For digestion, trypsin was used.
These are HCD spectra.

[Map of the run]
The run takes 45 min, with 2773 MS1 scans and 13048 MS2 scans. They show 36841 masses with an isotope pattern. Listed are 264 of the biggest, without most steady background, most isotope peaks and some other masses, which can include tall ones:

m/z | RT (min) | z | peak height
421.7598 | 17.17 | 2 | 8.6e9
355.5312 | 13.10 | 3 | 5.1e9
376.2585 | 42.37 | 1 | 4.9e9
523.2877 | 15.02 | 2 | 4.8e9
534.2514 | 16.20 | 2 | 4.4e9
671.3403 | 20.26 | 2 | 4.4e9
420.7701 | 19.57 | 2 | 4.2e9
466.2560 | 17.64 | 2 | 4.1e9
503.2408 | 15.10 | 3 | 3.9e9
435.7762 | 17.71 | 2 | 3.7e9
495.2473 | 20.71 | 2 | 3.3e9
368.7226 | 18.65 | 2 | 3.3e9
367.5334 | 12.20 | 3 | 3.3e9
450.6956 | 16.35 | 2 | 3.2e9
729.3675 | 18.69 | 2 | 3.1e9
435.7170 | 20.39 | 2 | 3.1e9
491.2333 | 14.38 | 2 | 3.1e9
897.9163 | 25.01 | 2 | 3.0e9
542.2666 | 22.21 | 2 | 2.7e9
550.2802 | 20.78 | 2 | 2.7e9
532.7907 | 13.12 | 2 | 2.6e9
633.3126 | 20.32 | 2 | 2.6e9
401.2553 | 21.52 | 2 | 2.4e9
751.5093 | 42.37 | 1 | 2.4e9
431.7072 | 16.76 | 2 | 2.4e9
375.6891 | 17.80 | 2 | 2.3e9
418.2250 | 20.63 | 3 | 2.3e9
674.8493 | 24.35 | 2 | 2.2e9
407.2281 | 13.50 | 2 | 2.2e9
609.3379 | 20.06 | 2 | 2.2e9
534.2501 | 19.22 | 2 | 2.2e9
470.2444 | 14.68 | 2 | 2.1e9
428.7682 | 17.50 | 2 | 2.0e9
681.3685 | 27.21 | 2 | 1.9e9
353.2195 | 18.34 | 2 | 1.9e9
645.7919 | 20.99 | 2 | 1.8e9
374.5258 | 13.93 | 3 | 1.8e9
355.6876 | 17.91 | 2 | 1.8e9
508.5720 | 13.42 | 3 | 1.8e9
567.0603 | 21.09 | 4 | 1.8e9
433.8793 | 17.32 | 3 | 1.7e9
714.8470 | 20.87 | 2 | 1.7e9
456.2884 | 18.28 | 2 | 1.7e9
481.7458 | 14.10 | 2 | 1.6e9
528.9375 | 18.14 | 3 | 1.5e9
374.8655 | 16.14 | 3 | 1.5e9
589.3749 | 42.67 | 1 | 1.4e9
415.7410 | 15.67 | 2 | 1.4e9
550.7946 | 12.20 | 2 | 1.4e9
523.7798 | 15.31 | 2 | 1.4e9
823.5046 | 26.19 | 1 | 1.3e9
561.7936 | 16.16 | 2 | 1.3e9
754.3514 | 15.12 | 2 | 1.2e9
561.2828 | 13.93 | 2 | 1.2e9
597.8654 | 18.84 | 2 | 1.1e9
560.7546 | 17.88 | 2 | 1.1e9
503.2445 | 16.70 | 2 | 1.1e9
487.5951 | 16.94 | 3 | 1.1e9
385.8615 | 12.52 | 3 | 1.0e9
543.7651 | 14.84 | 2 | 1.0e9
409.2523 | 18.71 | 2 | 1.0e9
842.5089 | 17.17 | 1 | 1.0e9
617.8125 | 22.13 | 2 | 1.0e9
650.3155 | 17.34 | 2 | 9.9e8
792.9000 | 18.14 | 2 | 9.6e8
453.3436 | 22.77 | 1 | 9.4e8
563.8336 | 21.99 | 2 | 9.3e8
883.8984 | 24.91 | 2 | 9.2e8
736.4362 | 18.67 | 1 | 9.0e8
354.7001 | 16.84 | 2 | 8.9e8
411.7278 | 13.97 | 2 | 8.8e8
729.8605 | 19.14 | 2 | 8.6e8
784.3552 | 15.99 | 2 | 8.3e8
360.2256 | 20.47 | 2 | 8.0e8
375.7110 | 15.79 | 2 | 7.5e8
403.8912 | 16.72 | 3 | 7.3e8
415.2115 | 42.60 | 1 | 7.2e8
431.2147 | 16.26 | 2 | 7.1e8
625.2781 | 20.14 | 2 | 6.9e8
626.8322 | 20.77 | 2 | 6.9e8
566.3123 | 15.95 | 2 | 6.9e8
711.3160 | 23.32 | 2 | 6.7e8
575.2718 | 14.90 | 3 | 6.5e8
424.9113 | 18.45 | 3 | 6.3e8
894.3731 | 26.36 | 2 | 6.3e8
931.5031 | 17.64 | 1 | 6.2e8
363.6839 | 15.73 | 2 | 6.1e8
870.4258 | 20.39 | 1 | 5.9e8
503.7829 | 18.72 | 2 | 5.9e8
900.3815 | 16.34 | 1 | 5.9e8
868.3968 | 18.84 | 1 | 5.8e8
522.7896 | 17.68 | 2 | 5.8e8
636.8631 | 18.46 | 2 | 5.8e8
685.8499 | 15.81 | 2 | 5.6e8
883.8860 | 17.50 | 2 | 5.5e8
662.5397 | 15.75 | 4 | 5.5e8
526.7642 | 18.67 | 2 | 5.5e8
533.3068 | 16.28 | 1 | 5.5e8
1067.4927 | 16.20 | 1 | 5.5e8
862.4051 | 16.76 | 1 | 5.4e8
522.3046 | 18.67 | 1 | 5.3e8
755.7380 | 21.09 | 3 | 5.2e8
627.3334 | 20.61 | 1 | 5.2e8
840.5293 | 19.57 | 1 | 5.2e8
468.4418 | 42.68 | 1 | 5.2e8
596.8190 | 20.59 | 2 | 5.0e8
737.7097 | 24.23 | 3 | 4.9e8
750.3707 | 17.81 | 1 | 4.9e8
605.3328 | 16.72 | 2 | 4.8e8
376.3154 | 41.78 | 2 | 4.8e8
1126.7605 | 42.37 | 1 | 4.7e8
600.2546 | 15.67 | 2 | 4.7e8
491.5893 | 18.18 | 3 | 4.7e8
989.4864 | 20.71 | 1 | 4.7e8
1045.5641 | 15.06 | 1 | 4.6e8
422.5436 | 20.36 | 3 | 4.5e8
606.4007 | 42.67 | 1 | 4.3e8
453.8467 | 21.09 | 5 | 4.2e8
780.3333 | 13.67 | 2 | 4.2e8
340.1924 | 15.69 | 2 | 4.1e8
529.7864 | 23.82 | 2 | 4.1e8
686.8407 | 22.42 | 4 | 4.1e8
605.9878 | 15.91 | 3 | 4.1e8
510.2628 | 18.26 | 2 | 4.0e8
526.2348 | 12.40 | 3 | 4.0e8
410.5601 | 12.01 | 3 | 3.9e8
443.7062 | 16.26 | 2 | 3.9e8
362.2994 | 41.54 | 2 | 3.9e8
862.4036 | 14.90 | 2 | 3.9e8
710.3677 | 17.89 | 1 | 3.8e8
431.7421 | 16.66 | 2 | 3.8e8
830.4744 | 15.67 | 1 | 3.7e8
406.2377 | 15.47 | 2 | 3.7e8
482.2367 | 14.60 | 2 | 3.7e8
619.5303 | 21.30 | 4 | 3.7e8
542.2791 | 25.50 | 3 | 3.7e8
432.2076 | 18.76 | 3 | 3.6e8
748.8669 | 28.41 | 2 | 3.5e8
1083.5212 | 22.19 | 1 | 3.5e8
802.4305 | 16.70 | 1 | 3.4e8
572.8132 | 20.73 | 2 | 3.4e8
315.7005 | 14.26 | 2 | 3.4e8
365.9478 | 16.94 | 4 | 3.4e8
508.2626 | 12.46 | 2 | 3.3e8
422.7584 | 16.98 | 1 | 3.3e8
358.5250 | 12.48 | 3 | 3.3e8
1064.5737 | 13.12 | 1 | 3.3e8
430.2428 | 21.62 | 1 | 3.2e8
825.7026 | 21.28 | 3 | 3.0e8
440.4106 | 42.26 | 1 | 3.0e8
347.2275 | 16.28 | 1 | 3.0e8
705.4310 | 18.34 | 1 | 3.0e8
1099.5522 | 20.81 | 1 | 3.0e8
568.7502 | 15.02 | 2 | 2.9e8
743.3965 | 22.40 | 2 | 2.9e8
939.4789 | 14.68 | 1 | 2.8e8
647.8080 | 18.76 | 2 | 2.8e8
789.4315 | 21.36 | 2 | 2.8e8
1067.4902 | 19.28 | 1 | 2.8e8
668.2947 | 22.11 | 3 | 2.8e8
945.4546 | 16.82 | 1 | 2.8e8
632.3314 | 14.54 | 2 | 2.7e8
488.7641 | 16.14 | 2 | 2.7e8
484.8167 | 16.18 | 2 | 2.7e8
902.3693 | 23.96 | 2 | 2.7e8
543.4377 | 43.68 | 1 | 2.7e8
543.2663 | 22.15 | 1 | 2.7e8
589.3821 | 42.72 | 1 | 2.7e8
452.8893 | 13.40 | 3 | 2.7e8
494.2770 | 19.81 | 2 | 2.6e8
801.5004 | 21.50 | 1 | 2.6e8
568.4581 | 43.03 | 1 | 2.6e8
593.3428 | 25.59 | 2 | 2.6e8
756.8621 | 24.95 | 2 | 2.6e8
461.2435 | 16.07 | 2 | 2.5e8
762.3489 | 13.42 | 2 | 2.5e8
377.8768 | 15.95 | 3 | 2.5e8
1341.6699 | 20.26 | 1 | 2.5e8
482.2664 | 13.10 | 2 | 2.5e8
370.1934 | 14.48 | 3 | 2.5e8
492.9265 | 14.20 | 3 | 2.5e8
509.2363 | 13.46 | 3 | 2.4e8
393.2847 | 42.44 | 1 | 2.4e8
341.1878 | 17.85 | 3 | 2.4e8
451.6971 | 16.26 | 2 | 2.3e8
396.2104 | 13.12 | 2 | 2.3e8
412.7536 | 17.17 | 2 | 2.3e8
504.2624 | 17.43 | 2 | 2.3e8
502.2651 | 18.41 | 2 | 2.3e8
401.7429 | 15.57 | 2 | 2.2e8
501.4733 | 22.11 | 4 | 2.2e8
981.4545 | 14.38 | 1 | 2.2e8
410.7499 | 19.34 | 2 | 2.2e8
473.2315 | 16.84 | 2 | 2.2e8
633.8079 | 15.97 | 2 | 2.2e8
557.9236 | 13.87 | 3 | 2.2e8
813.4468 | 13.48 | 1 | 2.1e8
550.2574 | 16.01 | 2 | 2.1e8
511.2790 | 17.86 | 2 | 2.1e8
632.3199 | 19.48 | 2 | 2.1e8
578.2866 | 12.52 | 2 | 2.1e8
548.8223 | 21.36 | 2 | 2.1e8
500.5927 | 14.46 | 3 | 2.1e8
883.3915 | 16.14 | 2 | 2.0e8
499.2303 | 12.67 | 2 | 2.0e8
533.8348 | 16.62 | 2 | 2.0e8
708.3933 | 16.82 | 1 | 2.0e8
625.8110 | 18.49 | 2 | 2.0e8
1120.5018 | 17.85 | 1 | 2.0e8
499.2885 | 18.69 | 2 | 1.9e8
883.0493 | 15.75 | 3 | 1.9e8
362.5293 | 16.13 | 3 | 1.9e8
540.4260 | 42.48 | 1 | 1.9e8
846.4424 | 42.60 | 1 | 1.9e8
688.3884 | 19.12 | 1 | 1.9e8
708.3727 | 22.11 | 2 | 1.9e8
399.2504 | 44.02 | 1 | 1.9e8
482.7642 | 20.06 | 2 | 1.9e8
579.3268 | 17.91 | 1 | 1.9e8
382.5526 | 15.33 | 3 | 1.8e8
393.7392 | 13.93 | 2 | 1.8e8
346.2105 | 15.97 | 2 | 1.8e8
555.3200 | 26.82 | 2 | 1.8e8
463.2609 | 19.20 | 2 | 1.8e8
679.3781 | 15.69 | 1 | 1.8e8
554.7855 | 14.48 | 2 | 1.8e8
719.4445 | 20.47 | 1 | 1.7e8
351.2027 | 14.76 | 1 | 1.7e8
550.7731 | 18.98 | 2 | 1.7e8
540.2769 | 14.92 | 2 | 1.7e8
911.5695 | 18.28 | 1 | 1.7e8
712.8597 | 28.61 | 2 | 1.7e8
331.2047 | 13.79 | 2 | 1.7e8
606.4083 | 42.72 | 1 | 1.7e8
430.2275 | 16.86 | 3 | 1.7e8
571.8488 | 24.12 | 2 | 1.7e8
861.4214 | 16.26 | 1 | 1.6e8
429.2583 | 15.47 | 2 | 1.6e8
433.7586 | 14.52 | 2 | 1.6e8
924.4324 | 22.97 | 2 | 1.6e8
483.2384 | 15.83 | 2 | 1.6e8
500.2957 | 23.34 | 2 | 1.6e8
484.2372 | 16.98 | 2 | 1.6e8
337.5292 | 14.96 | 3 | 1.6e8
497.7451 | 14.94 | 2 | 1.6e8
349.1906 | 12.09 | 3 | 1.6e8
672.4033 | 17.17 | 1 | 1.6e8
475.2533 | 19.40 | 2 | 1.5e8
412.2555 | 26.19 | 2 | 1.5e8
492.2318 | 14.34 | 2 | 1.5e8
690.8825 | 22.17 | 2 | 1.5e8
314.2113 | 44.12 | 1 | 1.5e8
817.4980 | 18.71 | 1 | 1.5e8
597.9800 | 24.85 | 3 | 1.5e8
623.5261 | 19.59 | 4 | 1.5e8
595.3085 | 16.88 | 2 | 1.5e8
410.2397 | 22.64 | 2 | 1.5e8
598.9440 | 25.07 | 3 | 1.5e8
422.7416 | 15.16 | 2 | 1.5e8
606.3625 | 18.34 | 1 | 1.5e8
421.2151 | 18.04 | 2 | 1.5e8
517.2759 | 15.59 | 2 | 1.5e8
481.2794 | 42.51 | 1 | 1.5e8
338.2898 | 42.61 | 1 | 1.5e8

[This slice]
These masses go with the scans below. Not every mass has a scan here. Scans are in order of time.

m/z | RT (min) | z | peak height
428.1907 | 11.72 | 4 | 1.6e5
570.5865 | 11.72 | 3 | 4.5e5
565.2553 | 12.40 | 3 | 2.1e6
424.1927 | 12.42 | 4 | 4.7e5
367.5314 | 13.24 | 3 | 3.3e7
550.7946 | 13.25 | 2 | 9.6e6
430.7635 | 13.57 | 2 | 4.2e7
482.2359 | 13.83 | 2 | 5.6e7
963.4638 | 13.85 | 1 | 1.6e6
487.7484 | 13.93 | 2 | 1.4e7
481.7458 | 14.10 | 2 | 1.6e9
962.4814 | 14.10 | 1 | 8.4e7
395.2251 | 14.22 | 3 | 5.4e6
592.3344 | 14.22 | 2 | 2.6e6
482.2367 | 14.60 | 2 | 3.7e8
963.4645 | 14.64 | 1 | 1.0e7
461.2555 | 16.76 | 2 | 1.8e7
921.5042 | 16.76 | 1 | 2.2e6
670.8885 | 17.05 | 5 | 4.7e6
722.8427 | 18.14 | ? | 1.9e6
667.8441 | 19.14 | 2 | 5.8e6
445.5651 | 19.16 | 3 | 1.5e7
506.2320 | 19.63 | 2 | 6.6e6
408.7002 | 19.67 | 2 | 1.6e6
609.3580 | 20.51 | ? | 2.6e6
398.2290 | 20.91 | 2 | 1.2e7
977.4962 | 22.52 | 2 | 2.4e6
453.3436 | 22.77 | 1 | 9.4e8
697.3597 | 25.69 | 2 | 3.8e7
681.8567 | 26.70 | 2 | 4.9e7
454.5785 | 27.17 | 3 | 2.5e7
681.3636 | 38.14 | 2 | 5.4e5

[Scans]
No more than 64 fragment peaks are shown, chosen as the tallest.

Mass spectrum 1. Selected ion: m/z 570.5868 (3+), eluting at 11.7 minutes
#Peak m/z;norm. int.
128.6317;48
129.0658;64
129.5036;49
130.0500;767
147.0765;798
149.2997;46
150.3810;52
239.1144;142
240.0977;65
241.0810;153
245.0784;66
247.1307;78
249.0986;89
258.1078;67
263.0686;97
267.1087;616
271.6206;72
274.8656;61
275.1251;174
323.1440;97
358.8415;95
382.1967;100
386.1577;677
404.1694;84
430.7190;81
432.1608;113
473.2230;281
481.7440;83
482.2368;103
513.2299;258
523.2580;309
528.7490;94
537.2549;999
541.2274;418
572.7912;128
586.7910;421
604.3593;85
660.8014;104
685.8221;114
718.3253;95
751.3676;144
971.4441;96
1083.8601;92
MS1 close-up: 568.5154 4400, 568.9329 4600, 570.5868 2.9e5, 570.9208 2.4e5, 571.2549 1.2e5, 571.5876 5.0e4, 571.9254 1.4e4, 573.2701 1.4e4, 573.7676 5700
Ions assigned:
537.2549,b9^2
147.0765,y1
130.0500,y1-NH3
386.1577,b3-H2O
267.1087,b2
586.7910,b10^2
541.2274,b4
473.2230,b8^2
513.2299,a4
275.1251,HH internal
751.3676,b6
239.1144,a2
263.0686,M(+15.99)D internal
323.1440,HGQ internal
528.7490,b9-NH3^2
249.0986,b2-H2O
404.1694,b3
247.1307,HH-CO internal
258.1078,y2-H2O
245.0784,DE internal
129.0658,y1-H2O
Assignment: HEHHPLHGQVM(+15.99)DEQ, very high, 99%

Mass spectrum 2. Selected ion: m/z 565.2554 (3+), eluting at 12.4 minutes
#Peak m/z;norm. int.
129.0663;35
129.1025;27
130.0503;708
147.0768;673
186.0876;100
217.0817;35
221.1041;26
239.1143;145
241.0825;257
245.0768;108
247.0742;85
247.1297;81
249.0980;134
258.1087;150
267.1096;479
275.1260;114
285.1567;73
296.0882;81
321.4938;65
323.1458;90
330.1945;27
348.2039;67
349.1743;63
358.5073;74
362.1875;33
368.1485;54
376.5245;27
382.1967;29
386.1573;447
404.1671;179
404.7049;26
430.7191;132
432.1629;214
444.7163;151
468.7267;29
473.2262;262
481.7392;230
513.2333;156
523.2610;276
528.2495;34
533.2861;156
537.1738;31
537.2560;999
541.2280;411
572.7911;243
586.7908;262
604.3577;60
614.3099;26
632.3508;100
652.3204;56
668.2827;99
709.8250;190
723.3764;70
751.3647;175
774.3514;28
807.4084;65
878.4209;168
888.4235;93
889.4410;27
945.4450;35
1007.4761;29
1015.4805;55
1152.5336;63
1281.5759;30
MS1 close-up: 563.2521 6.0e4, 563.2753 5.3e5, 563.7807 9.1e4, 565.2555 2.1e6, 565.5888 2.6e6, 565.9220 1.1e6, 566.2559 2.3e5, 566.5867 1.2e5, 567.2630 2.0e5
Against scan 1, this peptide measures about 15.99 Da lighter. Shared peaks include that scan's b2, b3, b4, b6, b8^2, b9^2, b10^2 and y1.
Ions assigned:
537.2560,b9^2
130.0503,y1-NH3
147.0768,y1
267.1096,b2
386.1573,b3-H2O
541.2280,b4
473.2262,b8^2
586.7908,b10^2
709.8250,b12^2
404.1671,b3
751.3647,b6
513.2333,a4
533.2861,PLHGQ internal
444.7163,b7^2
258.1087,y2-H2O
239.1143,a2
249.0980,b2-H2O
275.1260,HH internal
245.0768,DE internal
186.0876,GQ internal
632.3508,PLHGQV internal
888.4235,b7
323.1458,HGQ internal
247.0742,MD internal
247.1297,HH-CO internal
285.1567,GQV internal
348.2039,HPL internal
945.4450,b8
129.0663,y1-H2O
217.0817,DE-CO internal
528.2495,b9-H2O^2
774.3514,b13^2
Assignment: HEHHPLHGQVMDEQ, very high, 99%

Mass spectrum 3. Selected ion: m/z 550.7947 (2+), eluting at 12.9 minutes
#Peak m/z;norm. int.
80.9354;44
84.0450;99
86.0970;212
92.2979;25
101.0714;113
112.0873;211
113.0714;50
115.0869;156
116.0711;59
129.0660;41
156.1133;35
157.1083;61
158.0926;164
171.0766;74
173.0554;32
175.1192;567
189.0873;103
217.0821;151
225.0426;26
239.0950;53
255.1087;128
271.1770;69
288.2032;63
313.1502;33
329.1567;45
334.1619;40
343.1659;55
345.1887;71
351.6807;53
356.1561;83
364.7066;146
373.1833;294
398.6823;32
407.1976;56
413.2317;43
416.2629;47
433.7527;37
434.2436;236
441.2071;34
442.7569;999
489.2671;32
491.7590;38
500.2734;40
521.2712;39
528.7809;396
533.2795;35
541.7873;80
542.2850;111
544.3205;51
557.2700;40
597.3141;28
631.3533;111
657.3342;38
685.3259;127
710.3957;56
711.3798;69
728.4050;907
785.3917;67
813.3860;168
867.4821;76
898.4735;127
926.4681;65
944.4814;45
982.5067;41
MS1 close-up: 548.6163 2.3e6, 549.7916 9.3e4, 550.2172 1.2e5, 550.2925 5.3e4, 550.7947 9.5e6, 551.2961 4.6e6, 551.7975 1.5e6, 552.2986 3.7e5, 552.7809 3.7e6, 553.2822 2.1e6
Ions assigned:
442.7569,y7^2
728.4050,y6
175.1192,y1
373.1833,b3
434.2436,y7-NH3^2
86.0970,imm. L/I
112.0873,imm. R-NH3
813.3860,b7
158.0926,y1-NH3
217.0821,b2
364.7066,y6^2
685.3259,b6
898.4735,a8
101.0714,imm. Q
631.3533,y5
542.2850,precursor-NH3^2
189.0873,a2
84.0450,imm. Q-NH3
356.1561,b3-NH3
541.7873,precursor-H2O^2
867.4821,y7-NH3
345.1887,a3
271.1770,y2-NH3
711.3798,y6-NH3
785.3917,a7
926.4681,b8
288.2032,y2
157.1083,y1-H2O
710.3957,y6-H2O
407.1976,b7^2
343.1659,b6^2
544.3205,y4
416.2629,y3
982.5067,y8-NH3
334.1619,b6-H2O^2
500.2734,y8^2
557.2700,b5
657.3342,a6
491.7590,y8-NH3^2
433.7527,y7-H2O^2
441.2071,PSQQ internal
313.1502,PSQ internal
398.6823,b7-NH3^2
Assignment: TDRPSQQLR, very high, 99%

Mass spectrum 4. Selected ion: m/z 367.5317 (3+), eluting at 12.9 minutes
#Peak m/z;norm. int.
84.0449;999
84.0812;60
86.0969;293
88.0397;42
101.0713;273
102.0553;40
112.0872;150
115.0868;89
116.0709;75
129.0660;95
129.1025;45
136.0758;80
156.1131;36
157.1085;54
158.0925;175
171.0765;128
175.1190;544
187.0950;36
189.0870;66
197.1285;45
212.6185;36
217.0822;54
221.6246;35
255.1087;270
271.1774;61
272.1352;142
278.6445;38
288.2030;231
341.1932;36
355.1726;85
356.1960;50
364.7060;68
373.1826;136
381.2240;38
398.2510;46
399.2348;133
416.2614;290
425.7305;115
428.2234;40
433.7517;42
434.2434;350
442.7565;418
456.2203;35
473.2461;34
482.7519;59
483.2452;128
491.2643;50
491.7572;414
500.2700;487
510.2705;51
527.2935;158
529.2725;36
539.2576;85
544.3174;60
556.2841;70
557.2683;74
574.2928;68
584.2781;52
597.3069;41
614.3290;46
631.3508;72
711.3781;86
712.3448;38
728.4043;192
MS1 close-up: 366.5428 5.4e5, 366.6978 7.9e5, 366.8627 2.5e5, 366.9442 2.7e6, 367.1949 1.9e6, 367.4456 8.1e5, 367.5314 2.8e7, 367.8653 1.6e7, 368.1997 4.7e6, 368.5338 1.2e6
Same neutral mass as scan 3, in a different charge state and at about the same time. The peaks in common include scan 3's y2, y3, y4, y5, y6, y6^2, y7^2 and y8^2.
Ions assigned:
84.0449,imm. Q-NH3
175.1190,y1
500.2700,y8^2
442.7565,y7^2
491.7572,y8-NH3^2
434.2434,y7-NH3^2
86.0969,imm. L/I
416.2614,y3
101.0713,imm. Q
288.2030,y2
728.4043,y6
158.0925,y1-NH3
527.2935,y4-NH3
112.0872,imm. R-NH3
272.1352,DR internal
373.1826,b3
399.2348,y3-NH3
711.3781,y6-NH3
355.1726,b3-H2O
539.2576,b5-H2O
557.2683,b5
631.3508,y5
364.7060,y6^2
189.0870,a2
271.1774,y2-NH3
544.3174,y4
217.0822,b2
157.1085,y1-H2O
491.2643,y8-H2O^2
356.1960,y6-NH3^2
614.3290,y5-NH3
398.2510,y3-H2O
433.7517,y7-H2O^2
88.0397,imm. D
341.1932,RPS internal
187.0950,b3^2
529.2725,a5
456.2203,DRPS internal
Assignment: TDRPSQQLR, very high, 99%

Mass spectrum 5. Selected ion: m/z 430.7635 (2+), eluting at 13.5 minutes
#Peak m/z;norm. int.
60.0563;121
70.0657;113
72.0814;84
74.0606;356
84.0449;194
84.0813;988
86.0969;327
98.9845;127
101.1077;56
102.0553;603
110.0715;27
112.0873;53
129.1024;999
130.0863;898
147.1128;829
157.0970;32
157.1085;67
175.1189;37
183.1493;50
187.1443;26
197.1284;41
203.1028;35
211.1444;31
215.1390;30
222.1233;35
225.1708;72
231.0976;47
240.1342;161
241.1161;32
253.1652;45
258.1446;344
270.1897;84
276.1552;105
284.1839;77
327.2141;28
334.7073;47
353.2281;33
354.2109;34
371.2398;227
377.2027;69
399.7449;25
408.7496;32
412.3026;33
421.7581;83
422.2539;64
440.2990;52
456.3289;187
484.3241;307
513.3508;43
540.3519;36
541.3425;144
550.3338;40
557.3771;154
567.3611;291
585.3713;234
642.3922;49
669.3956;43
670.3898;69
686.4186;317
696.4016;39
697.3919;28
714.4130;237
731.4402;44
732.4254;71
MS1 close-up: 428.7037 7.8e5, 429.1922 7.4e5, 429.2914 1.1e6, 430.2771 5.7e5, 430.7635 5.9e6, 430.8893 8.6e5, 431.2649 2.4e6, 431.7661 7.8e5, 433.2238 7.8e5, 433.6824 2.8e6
Ions assigned:
129.1024,y1-H2O
84.0813,imm. K-NH3
130.0863,y1-NH3
147.1128,y1
102.0553,imm. E
74.0606,imm. T
258.1446,y2-H2O
86.0969,imm. L/I
686.4186,a6
484.3241,b4
567.3611,b5-H2O
714.4130,b6
585.3713,b5
371.2398,b3
84.0449,imm. E-H2O
456.3289,a4
557.3771,a5
276.1552,y2
270.1897,b2
421.7581,precursor-H2O^2
284.1839,b5-H2O^2
377.2027,y3
422.2539,precursor-NH3^2
101.1077,imm. K
112.0873,imm. R-NH3
231.0976,TE internal
253.1652,b2-NH3
197.1284,LT-H2O internal
696.4016,b6-H2O
203.1028,TE-CO internal
354.2109,b3-NH3
353.2281,b3-H2O
215.1390,LT internal
697.3919,b6-NH3
187.1443,LT-CO internal
Assignment: RLTLTEK, very high, 99%

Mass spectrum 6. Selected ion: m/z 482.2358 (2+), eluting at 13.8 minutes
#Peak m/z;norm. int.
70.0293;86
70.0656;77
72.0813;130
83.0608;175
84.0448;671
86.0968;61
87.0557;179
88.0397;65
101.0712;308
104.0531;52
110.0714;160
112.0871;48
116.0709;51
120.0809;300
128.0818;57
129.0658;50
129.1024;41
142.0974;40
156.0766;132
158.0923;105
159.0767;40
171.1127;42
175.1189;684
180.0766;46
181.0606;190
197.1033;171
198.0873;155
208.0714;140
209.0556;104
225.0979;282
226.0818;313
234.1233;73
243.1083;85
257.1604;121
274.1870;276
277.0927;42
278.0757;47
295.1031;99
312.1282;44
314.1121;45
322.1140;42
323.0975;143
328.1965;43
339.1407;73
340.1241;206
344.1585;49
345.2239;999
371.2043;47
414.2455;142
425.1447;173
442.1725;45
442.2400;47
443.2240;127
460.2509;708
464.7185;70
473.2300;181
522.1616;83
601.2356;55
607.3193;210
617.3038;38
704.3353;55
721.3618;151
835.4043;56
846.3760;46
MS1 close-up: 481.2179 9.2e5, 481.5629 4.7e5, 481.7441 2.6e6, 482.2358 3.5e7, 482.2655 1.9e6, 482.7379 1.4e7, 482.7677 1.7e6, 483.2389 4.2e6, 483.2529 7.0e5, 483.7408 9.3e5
Ions assigned:
345.2239,y3
460.2509,y4
175.1189,y1
84.0448,imm. Q-NH3
226.0818,b2-NH3
101.0712,a1
120.0809,imm. F
225.0979,b2-H2O
274.1870,y2
607.3193,y5
340.1241,b3-NH3
473.2300,precursor-H2O^2
87.0557,imm. N
721.3618,y6
72.0813,imm. V
443.2240,y4-NH3
257.1604,y2-NH3
158.0923,y1-NH3
243.1083,b2
339.1407,b3-H2O
835.4043,y7
601.2356,b5-H2O
704.3353,y6-NH3
112.0871,imm. R-NH3
442.2400,y4-H2O
328.1965,y3-NH3
171.1127,AV internal
Assignment: QNNFN(+0.98)AVR, very high, 99%

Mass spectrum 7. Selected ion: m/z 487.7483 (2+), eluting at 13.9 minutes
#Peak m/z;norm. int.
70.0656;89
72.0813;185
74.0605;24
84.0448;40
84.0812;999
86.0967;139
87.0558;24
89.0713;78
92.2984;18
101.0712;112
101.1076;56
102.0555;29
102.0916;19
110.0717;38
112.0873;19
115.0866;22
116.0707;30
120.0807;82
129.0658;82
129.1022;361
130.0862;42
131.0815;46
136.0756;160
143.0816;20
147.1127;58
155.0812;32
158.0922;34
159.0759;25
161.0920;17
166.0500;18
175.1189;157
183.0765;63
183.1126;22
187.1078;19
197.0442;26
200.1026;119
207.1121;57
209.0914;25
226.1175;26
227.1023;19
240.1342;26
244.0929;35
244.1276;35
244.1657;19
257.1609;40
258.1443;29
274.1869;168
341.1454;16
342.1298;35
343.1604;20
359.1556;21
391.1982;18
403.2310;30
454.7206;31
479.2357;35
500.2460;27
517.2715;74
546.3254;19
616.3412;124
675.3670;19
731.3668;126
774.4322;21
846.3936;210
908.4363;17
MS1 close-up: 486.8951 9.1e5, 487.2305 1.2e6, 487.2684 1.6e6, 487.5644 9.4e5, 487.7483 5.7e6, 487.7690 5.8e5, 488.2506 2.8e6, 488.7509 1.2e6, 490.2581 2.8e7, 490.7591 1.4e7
Ions assigned:
84.0812,imm. K-NH3
846.3936,y7
72.0813,imm. V
274.1869,y2
175.1189,y1
731.3668,y6
616.3412,y5
517.2715,y4
101.1076,a1
84.0448,imm. E-H2O
257.1609,y2-NH3
479.2357,precursor-NH3^2
342.1298,b3-NH3
244.1276,b2
158.0922,y1-NH3
403.2310,y3
102.0555,imm. E
500.2460,y4-NH3
226.1175,b2-H2O
87.0558,imm. N
359.1556,b3
343.1604,VNE internal
112.0873,imm. R-NH3
227.1023,b2-NH3
341.1454,b3-H2O
Assignment: KDDVNEVR, very high, 99%

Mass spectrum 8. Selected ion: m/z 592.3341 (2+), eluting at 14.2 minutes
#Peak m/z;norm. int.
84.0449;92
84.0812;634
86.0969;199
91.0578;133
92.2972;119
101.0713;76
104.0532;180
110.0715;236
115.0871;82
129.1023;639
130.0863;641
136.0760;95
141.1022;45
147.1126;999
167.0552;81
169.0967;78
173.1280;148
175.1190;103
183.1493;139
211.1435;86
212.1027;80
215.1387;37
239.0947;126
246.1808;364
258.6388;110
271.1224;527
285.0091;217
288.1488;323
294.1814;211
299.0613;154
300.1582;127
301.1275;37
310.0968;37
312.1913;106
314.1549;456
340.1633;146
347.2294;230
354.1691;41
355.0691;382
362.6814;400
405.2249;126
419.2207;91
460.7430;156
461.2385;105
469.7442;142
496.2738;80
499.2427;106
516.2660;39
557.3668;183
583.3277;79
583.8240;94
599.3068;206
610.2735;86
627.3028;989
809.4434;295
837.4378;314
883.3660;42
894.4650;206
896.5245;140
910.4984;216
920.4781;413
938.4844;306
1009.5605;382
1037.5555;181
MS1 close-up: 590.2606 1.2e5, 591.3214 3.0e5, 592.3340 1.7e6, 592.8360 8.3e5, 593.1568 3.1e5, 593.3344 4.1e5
Ions assigned:
147.1126,y1
627.3028,b5
130.0863,y1-NH3
129.1023,y1-H2O
84.0812,imm. K-NH3
271.1224,b2-NH3
314.1549,b5^2
920.4781,b8-H2O
362.6814,b6^2
1009.5605,a9
246.1808,y2
288.1488,b2
837.4378,b7
938.4844,b8
809.4434,a7
347.2294,y3
294.1814,PLT-H2O internal
599.3068,a5
86.0969,imm. L/I
557.3668,y5
1037.5555,b9
104.0532,imm. M
460.7430,b8-H2O^2
340.1633,PNQ internal
469.7442,b8^2
896.5245,y8
183.1493,PL-CO internal
312.1913,PLT internal
499.2427,b4
461.2385,b8-NH3^2
583.8240,precursor-NH3^2
84.0449,imm. Q-NH3
419.2207,b7^2
610.2735,b5-NH3
211.1435,PL internal
212.1027,PN internal
583.3277,precursor-H2O^2
101.0713,imm. Q
354.1691,b6-NH3^2
215.1387,LT internal
Assignment: MRPNQPLTVK, very high, 99%

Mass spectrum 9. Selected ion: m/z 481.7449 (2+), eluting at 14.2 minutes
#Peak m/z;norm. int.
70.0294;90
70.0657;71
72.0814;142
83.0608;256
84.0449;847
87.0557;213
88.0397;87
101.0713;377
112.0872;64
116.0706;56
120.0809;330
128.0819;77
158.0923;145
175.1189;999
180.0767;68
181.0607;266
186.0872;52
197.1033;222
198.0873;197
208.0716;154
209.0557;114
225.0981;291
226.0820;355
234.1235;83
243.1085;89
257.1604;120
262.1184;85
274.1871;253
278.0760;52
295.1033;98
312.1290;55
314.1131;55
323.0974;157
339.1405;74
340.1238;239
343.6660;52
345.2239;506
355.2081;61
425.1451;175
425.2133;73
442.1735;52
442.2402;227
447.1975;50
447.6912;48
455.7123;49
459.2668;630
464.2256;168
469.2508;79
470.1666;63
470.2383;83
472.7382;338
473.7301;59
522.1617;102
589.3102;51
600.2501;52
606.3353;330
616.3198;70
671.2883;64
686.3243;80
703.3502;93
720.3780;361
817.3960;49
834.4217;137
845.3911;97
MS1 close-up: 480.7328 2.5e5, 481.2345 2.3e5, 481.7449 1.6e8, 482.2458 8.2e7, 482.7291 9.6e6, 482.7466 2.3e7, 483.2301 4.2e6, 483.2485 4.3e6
Compared with scan 6, the neutral mass is about 0.98 Da lighter. Shared peaks include scan 6's b2, y1, y2 and y3. Moved by the same mass: that scan's y4 to 459.2668, y5 to 606.3353, y6 to 720.3780, y7 to 834.4217.
Ions assigned:
175.1189,y1
84.0449,imm. Q-NH3
459.2668,y4
345.2239,y3
101.0713,a1
720.3780,y6
226.0820,b2-NH3
472.7382,precursor-H2O^2
120.0809,imm. F
606.3353,y5
225.0981,b2-H2O
274.1871,y2
340.1238,b3-NH3
442.2402,y4-NH3
87.0557,imm. N
158.0923,y1-NH3
72.0814,imm. V
834.4217,y7
257.1604,y2-NH3
703.3502,y6-NH3
243.1085,b2
262.1184,NF internal
234.1235,NF-CO internal
339.1405,b3-H2O
671.2883,b6-H2O
112.0872,imm. R-NH3
186.0872,NA internal
600.2501,b5-H2O
589.3102,y5-NH3
447.1975,NFNA internal
817.3960,y7-NH3
Assignment: QNNFNAVR, very high, 99%

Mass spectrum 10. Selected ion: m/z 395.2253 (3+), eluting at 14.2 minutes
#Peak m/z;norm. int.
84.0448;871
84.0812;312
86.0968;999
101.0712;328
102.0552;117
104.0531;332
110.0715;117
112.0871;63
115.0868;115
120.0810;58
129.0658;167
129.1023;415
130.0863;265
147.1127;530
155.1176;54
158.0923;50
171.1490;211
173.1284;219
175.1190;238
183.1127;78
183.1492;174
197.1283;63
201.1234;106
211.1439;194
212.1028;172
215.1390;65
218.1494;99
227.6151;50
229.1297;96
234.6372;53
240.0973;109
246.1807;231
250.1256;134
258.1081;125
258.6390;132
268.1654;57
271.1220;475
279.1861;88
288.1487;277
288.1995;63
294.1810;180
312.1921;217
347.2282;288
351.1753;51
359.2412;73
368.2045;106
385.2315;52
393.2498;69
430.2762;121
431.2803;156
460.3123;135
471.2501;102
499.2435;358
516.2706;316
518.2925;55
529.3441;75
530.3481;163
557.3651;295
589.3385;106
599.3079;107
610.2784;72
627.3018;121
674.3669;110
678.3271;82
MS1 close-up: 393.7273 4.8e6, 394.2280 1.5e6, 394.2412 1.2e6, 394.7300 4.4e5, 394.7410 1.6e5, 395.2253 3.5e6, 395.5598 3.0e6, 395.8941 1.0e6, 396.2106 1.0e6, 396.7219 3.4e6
The same neutral mass as scan 8, in a different charge state and at about the same time. Shared peaks include scan 8's b2, b4, b5, y1, y2, y3 and y5.
Ions assigned:
86.0968,imm. L/I
84.0448,imm. Q-NH3
147.1127,y1
271.1220,b2-NH3
129.1023,y1-H2O
499.2435,b4
104.0531,imm. M
101.0712,imm. Q
84.0812,imm. K-NH3
557.3651,y5
347.2282,y3
288.1487,b2
130.0863,y1-NH3
246.1807,y2
312.1921,PLT internal
294.1810,PLT-H2O internal
460.3123,y4
250.1256,b4^2
627.3018,b5
599.3079,a5
368.2045,RPN internal
471.2501,a4
279.1861,y5^2
610.2784,b5-NH3
112.0871,imm. R-NH3
Assignment: MRPNQPLTVK, very high, 99%

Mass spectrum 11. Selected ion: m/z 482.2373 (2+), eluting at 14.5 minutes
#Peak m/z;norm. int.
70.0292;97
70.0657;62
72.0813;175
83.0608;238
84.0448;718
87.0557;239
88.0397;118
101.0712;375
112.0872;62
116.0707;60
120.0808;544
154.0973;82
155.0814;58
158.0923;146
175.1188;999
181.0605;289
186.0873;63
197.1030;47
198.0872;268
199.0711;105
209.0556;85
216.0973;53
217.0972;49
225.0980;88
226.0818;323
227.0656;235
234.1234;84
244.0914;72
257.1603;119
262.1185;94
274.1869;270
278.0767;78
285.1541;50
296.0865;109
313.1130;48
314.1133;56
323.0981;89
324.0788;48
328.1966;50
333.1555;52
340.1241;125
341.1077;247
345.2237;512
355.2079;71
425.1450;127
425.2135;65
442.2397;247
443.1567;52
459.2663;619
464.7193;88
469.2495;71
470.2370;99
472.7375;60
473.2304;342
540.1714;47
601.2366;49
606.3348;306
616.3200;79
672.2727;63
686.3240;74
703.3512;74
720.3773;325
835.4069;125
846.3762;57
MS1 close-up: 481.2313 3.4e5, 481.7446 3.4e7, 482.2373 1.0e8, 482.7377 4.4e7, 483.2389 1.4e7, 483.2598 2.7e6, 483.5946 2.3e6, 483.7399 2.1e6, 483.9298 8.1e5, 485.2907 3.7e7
The same precursor as scan 6. A modification may sit on another residue here, which would move the fragments between the two sites. Shared peaks include scan 6's y1, y2, y3 and y7.
Ions assigned:
175.1188,y1
84.0448,imm. Q-NH3
459.2663,y4
120.0808,imm. F
345.2237,y3
101.0712,a1
473.2304,precursor-H2O^2
720.3773,y6
226.0818,b2-H2O
606.3348,y5
274.1869,y2
341.1077,b3-NH3
442.2397,y4-NH3
87.0557,imm. N
227.0656,b2-NH3
72.0813,imm. V
158.0923,y1-NH3
835.4069,y7
340.1241,b3-H2O
257.1603,y2-NH3
262.1185,NF internal
234.1234,NF-CO internal
703.3512,y6-NH3
244.0914,b2
672.2727,b6-H2O
186.0873,NA internal
112.0872,imm. R-NH3
216.0973,a2
333.1555,FNA internal
328.1966,y3-NH3
285.1541,NAV internal
601.2366,b5-H2O
Assignment: QN(+0.98)NFNAVR, very high, 98%

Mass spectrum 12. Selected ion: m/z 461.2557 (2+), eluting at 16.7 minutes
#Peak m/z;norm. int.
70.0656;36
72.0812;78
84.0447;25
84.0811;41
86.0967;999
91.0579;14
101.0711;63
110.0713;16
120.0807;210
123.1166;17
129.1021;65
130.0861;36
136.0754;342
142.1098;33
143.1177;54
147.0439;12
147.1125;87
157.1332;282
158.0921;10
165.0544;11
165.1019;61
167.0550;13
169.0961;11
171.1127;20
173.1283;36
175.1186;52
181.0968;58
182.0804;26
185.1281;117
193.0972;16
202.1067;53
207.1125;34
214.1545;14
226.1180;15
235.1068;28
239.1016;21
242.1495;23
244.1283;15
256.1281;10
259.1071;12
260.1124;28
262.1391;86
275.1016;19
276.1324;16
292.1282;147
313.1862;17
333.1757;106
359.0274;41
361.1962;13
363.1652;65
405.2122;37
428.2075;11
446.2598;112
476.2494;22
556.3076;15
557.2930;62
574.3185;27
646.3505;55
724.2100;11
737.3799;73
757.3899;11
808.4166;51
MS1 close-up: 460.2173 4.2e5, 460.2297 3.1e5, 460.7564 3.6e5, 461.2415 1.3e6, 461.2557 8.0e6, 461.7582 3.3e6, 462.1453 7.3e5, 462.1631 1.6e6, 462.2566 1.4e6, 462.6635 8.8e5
Ions assigned:
86.0967,imm. L/I
136.0754,imm. Y
157.1332,a2
292.1282,YQ internal
185.1281,b2
446.2598,y4
333.1757,y3
147.1125,y1
262.1391,y2
737.3799,y6
129.1021,y1-H2O
363.1652,AYQ internal
101.0711,imm. Q
557.2930,y5-NH3
808.4166,y7
84.0811,imm. K-NH3
405.2122,YQL internal
130.0861,y1-NH3
207.1125,AY-CO internal
235.1068,AY internal
574.3185,y5
84.0447,imm. Q-NH3
242.1495,QL internal
476.2494,b4
313.1862,QLA internal
556.3076,y5-H2O
244.1283,y2-H2O
214.1545,QL-CO internal
757.3899,b7-H2O
Assignment: LAYQLADK, very high, 99%

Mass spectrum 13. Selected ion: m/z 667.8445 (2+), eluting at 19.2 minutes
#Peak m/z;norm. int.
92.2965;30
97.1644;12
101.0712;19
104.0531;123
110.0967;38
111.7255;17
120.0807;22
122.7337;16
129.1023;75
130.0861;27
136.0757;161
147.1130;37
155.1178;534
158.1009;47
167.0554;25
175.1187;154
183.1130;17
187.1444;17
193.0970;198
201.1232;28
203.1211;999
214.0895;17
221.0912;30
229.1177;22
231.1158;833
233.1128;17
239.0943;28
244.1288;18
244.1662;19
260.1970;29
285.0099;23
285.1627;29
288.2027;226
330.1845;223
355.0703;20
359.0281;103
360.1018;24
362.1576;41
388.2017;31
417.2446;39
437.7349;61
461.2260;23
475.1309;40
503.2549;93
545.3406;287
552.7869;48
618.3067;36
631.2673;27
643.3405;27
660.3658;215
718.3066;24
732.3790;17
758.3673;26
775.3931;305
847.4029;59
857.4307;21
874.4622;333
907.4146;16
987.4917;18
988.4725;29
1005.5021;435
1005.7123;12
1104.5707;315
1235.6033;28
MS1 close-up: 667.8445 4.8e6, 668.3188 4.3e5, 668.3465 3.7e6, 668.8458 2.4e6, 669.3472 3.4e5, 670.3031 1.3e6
Ions assigned:
203.1211,a2
231.1158,b2
1005.5021,y8
874.4622,y7
1104.5707,y9
775.3931,y6
545.3406,y4
288.2027,y2
330.1845,b3
660.3658,y5
175.1187,y1
104.0531,imm. M
503.2549,y8^2
437.7349,y7^2
552.7869,y9^2
362.1576,MVM internal
417.2446,y3
618.3067,y10^2
388.2017,y6^2
988.4725,y8-NH3
1235.6033,y10
643.3405,y5-NH3
758.3673,y6-NH3
461.2260,b4
857.4307,y7-NH3
987.4917,y8-H2O
244.1288,DK internal
Assignment: VMVMVDDKELR, very high, 99%

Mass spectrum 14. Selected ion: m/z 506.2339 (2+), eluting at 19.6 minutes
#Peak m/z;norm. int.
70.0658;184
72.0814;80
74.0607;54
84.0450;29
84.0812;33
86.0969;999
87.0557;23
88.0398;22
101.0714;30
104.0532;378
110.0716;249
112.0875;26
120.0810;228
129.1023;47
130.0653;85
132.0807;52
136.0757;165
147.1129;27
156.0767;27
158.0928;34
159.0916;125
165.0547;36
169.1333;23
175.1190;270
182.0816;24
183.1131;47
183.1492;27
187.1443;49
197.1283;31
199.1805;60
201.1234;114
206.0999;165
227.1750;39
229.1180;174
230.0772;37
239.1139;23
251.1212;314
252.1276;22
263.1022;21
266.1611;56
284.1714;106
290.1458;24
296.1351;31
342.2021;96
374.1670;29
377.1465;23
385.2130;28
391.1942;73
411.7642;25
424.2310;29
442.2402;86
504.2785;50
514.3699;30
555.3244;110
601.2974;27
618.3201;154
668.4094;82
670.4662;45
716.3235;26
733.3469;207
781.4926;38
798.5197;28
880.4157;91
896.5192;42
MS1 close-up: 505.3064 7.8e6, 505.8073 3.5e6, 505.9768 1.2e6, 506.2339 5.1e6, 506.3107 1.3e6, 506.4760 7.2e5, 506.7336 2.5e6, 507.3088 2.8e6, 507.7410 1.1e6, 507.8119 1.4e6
Ions assigned:
86.0969,imm. L/I
104.0532,imm. M
251.1212,a2
175.1190,y1
120.0810,imm. F
733.3469,y6
618.3201,y5
880.4157,y7
391.1942,y3
74.0607,imm. T
504.2785,y4
230.0772,DN internal
158.0928,y1-NH3
374.1670,y3-NH3
601.2974,y5-NH3
716.3235,y6-NH3
112.0875,imm. R-NH3
290.1458,y2
87.0557,imm. N
377.1465,FDN internal
88.0398,imm. D
263.1022,FD internal
Assignment: MFDNLTDR, very high, 99%
Apparently also in the isolation window: IDILIGTHK/2 at m/z 505.31, with y1 147.1129, b2 229.1180, y2 284.1714, b3 342.2021, y4 442.2402, y5 555.3244, y6 668.4094, y7 781.4926, y8 896.5192

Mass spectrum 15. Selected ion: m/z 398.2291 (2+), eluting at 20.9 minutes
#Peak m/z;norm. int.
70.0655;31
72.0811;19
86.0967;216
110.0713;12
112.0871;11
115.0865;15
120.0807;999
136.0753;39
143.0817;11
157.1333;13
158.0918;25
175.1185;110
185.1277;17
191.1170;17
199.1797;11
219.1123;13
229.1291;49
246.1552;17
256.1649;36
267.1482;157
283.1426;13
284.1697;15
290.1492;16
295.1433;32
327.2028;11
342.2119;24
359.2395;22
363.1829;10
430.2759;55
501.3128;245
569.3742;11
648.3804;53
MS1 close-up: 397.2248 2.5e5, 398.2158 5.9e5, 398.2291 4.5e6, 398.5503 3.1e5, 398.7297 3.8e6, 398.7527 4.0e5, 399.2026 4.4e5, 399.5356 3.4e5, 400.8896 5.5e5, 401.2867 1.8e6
Ions assigned:
120.0807,imm. F
501.3128,y5
86.0967,imm. L/I
267.1482,a2
175.1185,y1
430.2759,y4
648.3804,y6
229.1291,y2-NH3
256.1649,AAL internal
295.1433,b2
158.0918,y1-NH3
342.2119,y3-NH3
359.2395,y3
191.1170,FA-CO internal
185.1277,AL internal
246.1552,y2
290.1492,FAA internal
115.0865,AA-CO internal
219.1123,FA internal
157.1333,AL-CO internal
112.0871,imm. R-NH3
143.0817,AA internal
327.2028,AALA internal
Assignment: FFAALAR, very high, 99%

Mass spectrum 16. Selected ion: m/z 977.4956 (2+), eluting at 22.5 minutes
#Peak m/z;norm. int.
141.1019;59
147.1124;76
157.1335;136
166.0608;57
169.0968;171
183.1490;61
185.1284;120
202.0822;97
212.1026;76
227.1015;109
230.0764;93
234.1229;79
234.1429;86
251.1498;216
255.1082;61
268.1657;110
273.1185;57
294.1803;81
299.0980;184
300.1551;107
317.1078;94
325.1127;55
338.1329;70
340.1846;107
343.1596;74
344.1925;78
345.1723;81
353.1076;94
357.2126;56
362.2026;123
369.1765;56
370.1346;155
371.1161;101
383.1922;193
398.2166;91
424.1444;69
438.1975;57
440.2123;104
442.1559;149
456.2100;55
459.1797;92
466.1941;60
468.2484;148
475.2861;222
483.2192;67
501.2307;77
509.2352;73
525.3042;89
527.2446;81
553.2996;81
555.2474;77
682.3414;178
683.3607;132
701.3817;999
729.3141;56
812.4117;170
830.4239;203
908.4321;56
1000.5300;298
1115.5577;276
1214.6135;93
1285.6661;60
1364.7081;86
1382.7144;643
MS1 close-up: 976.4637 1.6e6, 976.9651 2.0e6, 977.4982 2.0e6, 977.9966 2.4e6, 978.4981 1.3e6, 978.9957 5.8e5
Ions assigned:
701.3817,y6
1382.7144,y13
1000.5300,y9
1115.5577,y10
475.2861,y4
830.4239,y7
383.1922,PAVD internal
299.0980,DNS-H2O internal
169.0968,AP internal
812.4117,y7-H2O
157.1335,a2
362.2026,y3
185.1284,b2
268.1657,PAV internal
227.1015,EP internal
340.1846,IEP internal
300.1551,b3
440.2123,PAVDG internal
202.0822,NS internal
317.1078,DNS internal
1214.6135,y11
230.0764,DN internal
234.1429,y2
1364.7081,y13-H2O
345.1723,y3-NH3
553.2996,PAVDGI internal
344.1925,y3-H2O
501.2307,b5
147.1124,y1
343.1596,LDN internal
483.2192,b5-H2O
255.1082,NSA-H2O internal
1285.6661,y12
141.1019,AP-CO internal
273.1185,NSA internal
Assignment: ALDNSAPAVDGIEPELQSK, very high, 98%

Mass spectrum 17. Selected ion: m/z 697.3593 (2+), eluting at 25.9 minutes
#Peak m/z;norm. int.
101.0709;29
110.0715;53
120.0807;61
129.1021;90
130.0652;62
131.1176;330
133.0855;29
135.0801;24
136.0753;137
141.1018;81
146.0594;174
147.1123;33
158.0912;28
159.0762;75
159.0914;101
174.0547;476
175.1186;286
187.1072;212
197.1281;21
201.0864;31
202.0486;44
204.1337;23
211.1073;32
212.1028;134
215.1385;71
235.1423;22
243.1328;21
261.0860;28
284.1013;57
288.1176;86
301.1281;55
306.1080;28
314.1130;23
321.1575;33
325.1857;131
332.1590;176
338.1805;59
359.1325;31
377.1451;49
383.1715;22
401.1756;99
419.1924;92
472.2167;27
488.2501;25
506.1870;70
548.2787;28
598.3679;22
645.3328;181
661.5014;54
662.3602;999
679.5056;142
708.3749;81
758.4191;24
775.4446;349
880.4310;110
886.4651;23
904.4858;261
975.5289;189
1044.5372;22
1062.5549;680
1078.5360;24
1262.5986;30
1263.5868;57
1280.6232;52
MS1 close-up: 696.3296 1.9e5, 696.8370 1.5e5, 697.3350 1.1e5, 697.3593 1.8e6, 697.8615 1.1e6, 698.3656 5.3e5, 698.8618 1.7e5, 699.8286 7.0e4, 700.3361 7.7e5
Ions assigned:
662.3602,y5
1062.5549,y9
775.4446,y6
175.1186,y1
904.4858,y7
975.5289,y8
645.3328,y5-NH3
332.1590,b2
136.0753,imm. Y
212.1028,PN internal
325.1857,IPN internal
159.0914,imm. W
419.1924,b3
288.1176,SAE internal
159.0762,SA internal
215.1385,EI-CO internal
506.1870,W(+31.99)SAE internal
338.1805,y2
1263.5868,y10-NH3
1280.6232,y10
377.1451,W(+31.99)SA internal
321.1575,y2-NH3
201.0864,AE internal
359.1325,W(+31.99)SA-H2O internal
306.1080,W(+31.99)S internal
548.2787,y4-NH3
158.0912,y1-NH3
472.2167,b4-H2O
488.2501,PNIY internal
758.4191,y6-NH3
1044.5372,y9-H2O
243.1328,EI internal
Assignment: LW(+31.99)SAEIPNIYR, low, 45%; alternatively LW(+31.99)SAEIPNLYR, low, 45%

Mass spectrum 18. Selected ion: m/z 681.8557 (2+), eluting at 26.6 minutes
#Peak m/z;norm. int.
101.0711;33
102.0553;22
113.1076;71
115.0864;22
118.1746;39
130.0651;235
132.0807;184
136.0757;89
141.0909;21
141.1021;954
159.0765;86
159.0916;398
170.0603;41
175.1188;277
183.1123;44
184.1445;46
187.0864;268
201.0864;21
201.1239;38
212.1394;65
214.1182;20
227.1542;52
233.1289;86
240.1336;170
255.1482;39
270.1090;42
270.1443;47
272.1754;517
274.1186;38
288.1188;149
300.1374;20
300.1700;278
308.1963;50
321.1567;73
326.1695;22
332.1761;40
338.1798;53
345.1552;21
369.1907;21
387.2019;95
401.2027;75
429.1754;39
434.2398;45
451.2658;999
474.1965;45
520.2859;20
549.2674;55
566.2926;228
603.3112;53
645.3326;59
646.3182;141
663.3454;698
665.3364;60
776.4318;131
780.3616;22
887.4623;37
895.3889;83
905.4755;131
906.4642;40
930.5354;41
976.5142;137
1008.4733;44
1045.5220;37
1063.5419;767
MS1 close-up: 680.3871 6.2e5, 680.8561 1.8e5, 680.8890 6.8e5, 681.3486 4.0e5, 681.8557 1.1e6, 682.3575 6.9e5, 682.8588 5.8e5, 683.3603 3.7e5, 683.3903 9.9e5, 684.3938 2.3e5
Ions assigned:
451.2658,y3
1063.5419,y9
663.3454,y5
272.1754,a2
159.0916,imm. W
300.1700,b2
175.1188,y1
566.2926,y4
288.1188,SAE internal
646.3182,y5-NH3
976.5142,y8
905.4755,y7
776.4318,y6
387.2019,b3
136.0757,imm. Y
159.0765,SA internal
401.2027,SAEI internal
321.1567,y2-NH3
549.2674,y4-NH3
338.1798,y2
434.2398,y3-NH3
474.1965,WSAE internal
270.1090,SAE-H2O internal
332.1761,y5^2
274.1186,WS internal
887.4623,y7-H2O
1045.5220,y9-H2O
326.1695,IPN(+0.98) internal
102.0553,imm. E
201.0864,AE internal
369.1907,b3-H2O
345.1552,WSA internal
Assignment: LWSAEIPN(+0.98)IYR, low, 50%; alternatively LWSAEIPN(+0.98)LYR, low, 50%

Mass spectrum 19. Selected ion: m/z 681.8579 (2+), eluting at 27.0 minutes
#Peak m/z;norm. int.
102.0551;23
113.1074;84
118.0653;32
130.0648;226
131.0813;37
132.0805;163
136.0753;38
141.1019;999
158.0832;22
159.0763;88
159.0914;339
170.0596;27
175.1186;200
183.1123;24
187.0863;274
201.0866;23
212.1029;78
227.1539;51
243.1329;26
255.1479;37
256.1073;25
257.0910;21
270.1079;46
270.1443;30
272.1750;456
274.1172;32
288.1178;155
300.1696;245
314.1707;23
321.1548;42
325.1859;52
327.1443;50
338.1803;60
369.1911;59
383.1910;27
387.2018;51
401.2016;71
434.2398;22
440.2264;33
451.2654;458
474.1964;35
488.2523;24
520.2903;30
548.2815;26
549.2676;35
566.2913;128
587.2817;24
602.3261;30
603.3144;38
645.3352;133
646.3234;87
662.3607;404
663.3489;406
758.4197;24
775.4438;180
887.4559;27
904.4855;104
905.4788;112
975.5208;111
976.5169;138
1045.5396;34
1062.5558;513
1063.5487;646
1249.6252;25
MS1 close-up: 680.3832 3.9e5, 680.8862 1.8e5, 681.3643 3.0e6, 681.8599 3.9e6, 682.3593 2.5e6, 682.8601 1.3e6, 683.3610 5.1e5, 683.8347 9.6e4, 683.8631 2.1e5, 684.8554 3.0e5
Ions assigned:
1063.5487,y9
451.2654,y3
272.1750,a2
663.3489,y5
159.0914,imm. W
300.1696,b2
175.1186,y1
288.1178,SAE internal
976.5169,y8
566.2913,y4
905.4788,y7
159.0763,SA internal
646.3234,y5-NH3
401.2016,SAEI internal
338.1803,y2
369.1911,b3-H2O
387.2018,b3
270.1079,SAE-H2O internal
321.1548,y2-NH3
136.0753,imm. Y
131.0813,SA-CO internal
549.2676,y4-NH3
474.1964,WSAE internal
1045.5396,y9-H2O
440.2264,b4-H2O
274.1172,WS internal
887.4559,y7-H2O
548.2815,y4-H2O
243.1329,EI internal
1249.6252,y10
256.1073,WS-H2O internal
587.2817,b5
201.0866,AE internal
314.1707,AEI internal
102.0551,imm. E
434.2398,y3-NH3
Assignment: LWSAEIPN(+0.98)IYR, low, 50%; alternatively LWSAEIPN(+0.98)LYR, low, 50%

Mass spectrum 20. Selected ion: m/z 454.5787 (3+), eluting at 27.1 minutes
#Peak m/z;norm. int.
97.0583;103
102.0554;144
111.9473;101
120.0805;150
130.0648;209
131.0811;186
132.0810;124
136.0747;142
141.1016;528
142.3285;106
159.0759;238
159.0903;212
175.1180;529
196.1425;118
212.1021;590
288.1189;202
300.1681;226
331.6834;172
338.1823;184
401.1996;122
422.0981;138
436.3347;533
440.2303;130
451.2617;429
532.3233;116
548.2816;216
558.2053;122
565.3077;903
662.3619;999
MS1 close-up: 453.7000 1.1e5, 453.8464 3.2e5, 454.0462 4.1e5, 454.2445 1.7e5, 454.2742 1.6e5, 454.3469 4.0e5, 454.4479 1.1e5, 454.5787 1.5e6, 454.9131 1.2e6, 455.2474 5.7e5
Ions assigned:
662.3619,y5
565.3077,y4
212.1021,PN internal
175.1180,y1
451.2617,y3
159.0759,SA internal
300.1681,b2
548.2816,y4-NH3
159.0903,imm. W
288.1189,SAE internal
131.0811,SA-CO internal
338.1823,y2
331.6834,y5^2
102.0554,imm. E
136.0747,imm. Y
440.2303,b4-H2O
401.1996,SAEI internal
Assignment: LWSAEIPNIYR, low, 50%; alternatively LWSAEIPNLYR, low, 50%

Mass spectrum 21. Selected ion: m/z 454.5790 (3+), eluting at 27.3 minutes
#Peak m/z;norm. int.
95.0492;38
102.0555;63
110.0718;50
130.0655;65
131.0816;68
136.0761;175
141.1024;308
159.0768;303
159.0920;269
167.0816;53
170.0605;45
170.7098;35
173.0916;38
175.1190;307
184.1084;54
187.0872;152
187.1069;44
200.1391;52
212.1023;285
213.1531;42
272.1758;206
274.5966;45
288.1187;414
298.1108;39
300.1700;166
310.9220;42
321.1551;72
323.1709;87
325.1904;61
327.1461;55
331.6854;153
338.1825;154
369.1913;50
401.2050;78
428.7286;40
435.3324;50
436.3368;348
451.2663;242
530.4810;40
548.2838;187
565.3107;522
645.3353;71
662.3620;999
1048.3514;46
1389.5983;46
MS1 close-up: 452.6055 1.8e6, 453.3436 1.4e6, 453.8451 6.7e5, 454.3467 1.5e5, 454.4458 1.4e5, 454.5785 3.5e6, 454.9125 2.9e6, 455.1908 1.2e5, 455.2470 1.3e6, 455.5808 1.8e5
Ions assigned:
662.3620,y5
565.3107,y4
288.1187,SAE internal
175.1190,y1
159.0768,SA internal
212.1023,PN internal
159.0920,imm. W
451.2663,y3
272.1758,a2
548.2838,y4-NH3
136.0761,imm. Y
300.1700,b2
338.1825,y2
331.6854,y5^2
323.1709,y5-NH3^2
401.2050,SAEI internal
321.1551,y2-NH3
645.3353,y5-NH3
131.0816,SA-CO internal
102.0555,imm. E
184.1084,PN-CO internal
369.1913,b3-H2O
Assignment: LWSAEIPNIYR, low, 50%; alternatively LWSAEIPNLYR, low, 50%

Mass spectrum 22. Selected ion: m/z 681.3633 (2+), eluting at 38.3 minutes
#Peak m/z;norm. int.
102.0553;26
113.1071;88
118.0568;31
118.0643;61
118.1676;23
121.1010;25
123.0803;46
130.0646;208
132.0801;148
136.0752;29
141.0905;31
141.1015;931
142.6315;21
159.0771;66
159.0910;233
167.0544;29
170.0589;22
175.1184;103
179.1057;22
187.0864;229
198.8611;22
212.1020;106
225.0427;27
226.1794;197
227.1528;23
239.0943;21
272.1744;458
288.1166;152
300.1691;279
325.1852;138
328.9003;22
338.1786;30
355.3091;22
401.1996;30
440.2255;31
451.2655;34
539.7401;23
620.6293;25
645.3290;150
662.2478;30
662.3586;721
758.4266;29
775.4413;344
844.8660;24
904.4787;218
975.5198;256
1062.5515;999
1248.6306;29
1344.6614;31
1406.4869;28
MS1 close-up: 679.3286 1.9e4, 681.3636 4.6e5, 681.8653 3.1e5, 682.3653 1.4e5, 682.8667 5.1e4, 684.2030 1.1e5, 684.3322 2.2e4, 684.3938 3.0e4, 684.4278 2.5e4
Ions assigned:
1062.5515,y9
662.3586,y5
272.1744,a2
775.4413,y6
300.1691,b2
975.5198,y8
159.0910,imm. W
904.4787,y7
288.1166,SAE internal
645.3290,y5-NH3
325.1852,IPN internal
212.1020,PN internal
175.1184,y1
159.0771,SA internal
451.2655,y3
440.2255,b4-H2O
401.1996,SAEI internal
338.1786,y2
136.0752,imm. Y
1248.6306,y10
102.0553,imm. E
Assignment: LWSAEIPNIYR, low, 50%; alternatively LWSAEIPNLYR, low, 50%

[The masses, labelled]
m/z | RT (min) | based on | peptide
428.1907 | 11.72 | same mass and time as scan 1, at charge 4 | HEHHPLHGQVM(+15.99)DEQ
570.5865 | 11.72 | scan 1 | HEHHPLHGQVM(+15.99)DEQ
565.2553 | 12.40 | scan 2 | HEHHPLHGQVMDEQ
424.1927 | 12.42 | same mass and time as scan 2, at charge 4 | HEHHPLHGQVMDEQ
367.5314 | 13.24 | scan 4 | TDRPSQQLR
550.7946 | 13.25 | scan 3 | TDRPSQQLR
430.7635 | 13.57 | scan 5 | RLTLTEK
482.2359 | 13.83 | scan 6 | QNNFN(+0.98)AVR
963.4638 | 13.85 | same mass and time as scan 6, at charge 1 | QNNFN(+0.98)AVR
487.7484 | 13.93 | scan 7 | KDDVNEVR
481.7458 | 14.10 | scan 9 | QNNFNAVR
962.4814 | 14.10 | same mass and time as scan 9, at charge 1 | QNNFNAVR
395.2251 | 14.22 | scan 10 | MRPNQPLTVK
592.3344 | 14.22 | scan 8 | MRPNQPLTVK
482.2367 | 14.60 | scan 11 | QN(+0.98)NFNAVR
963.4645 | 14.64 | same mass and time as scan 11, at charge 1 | QN(+0.98)NFNAVR
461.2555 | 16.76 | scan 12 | LAYQLADK
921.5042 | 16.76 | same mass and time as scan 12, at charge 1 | LAYQLADK
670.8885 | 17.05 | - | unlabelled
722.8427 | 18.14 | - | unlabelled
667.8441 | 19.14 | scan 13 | VMVMVDDKELR
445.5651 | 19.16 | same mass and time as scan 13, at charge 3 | VMVMVDDKELR
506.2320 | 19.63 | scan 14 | MFDNLTDR
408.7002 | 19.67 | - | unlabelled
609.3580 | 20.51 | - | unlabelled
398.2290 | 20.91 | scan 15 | FFAALAR
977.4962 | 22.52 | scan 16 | ALDNSAPAVDGIEPELQSK
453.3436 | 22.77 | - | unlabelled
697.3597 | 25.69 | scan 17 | LW(+31.99)SAEIPNIYR (I or L uncertain)
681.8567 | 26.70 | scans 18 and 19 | LWSAEIPN(+0.98)IYR (I or L uncertain)
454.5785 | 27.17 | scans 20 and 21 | LWSAEIPNIYR (I or L uncertain)
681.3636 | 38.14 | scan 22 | LWSAEIPNIYR (I or L uncertain)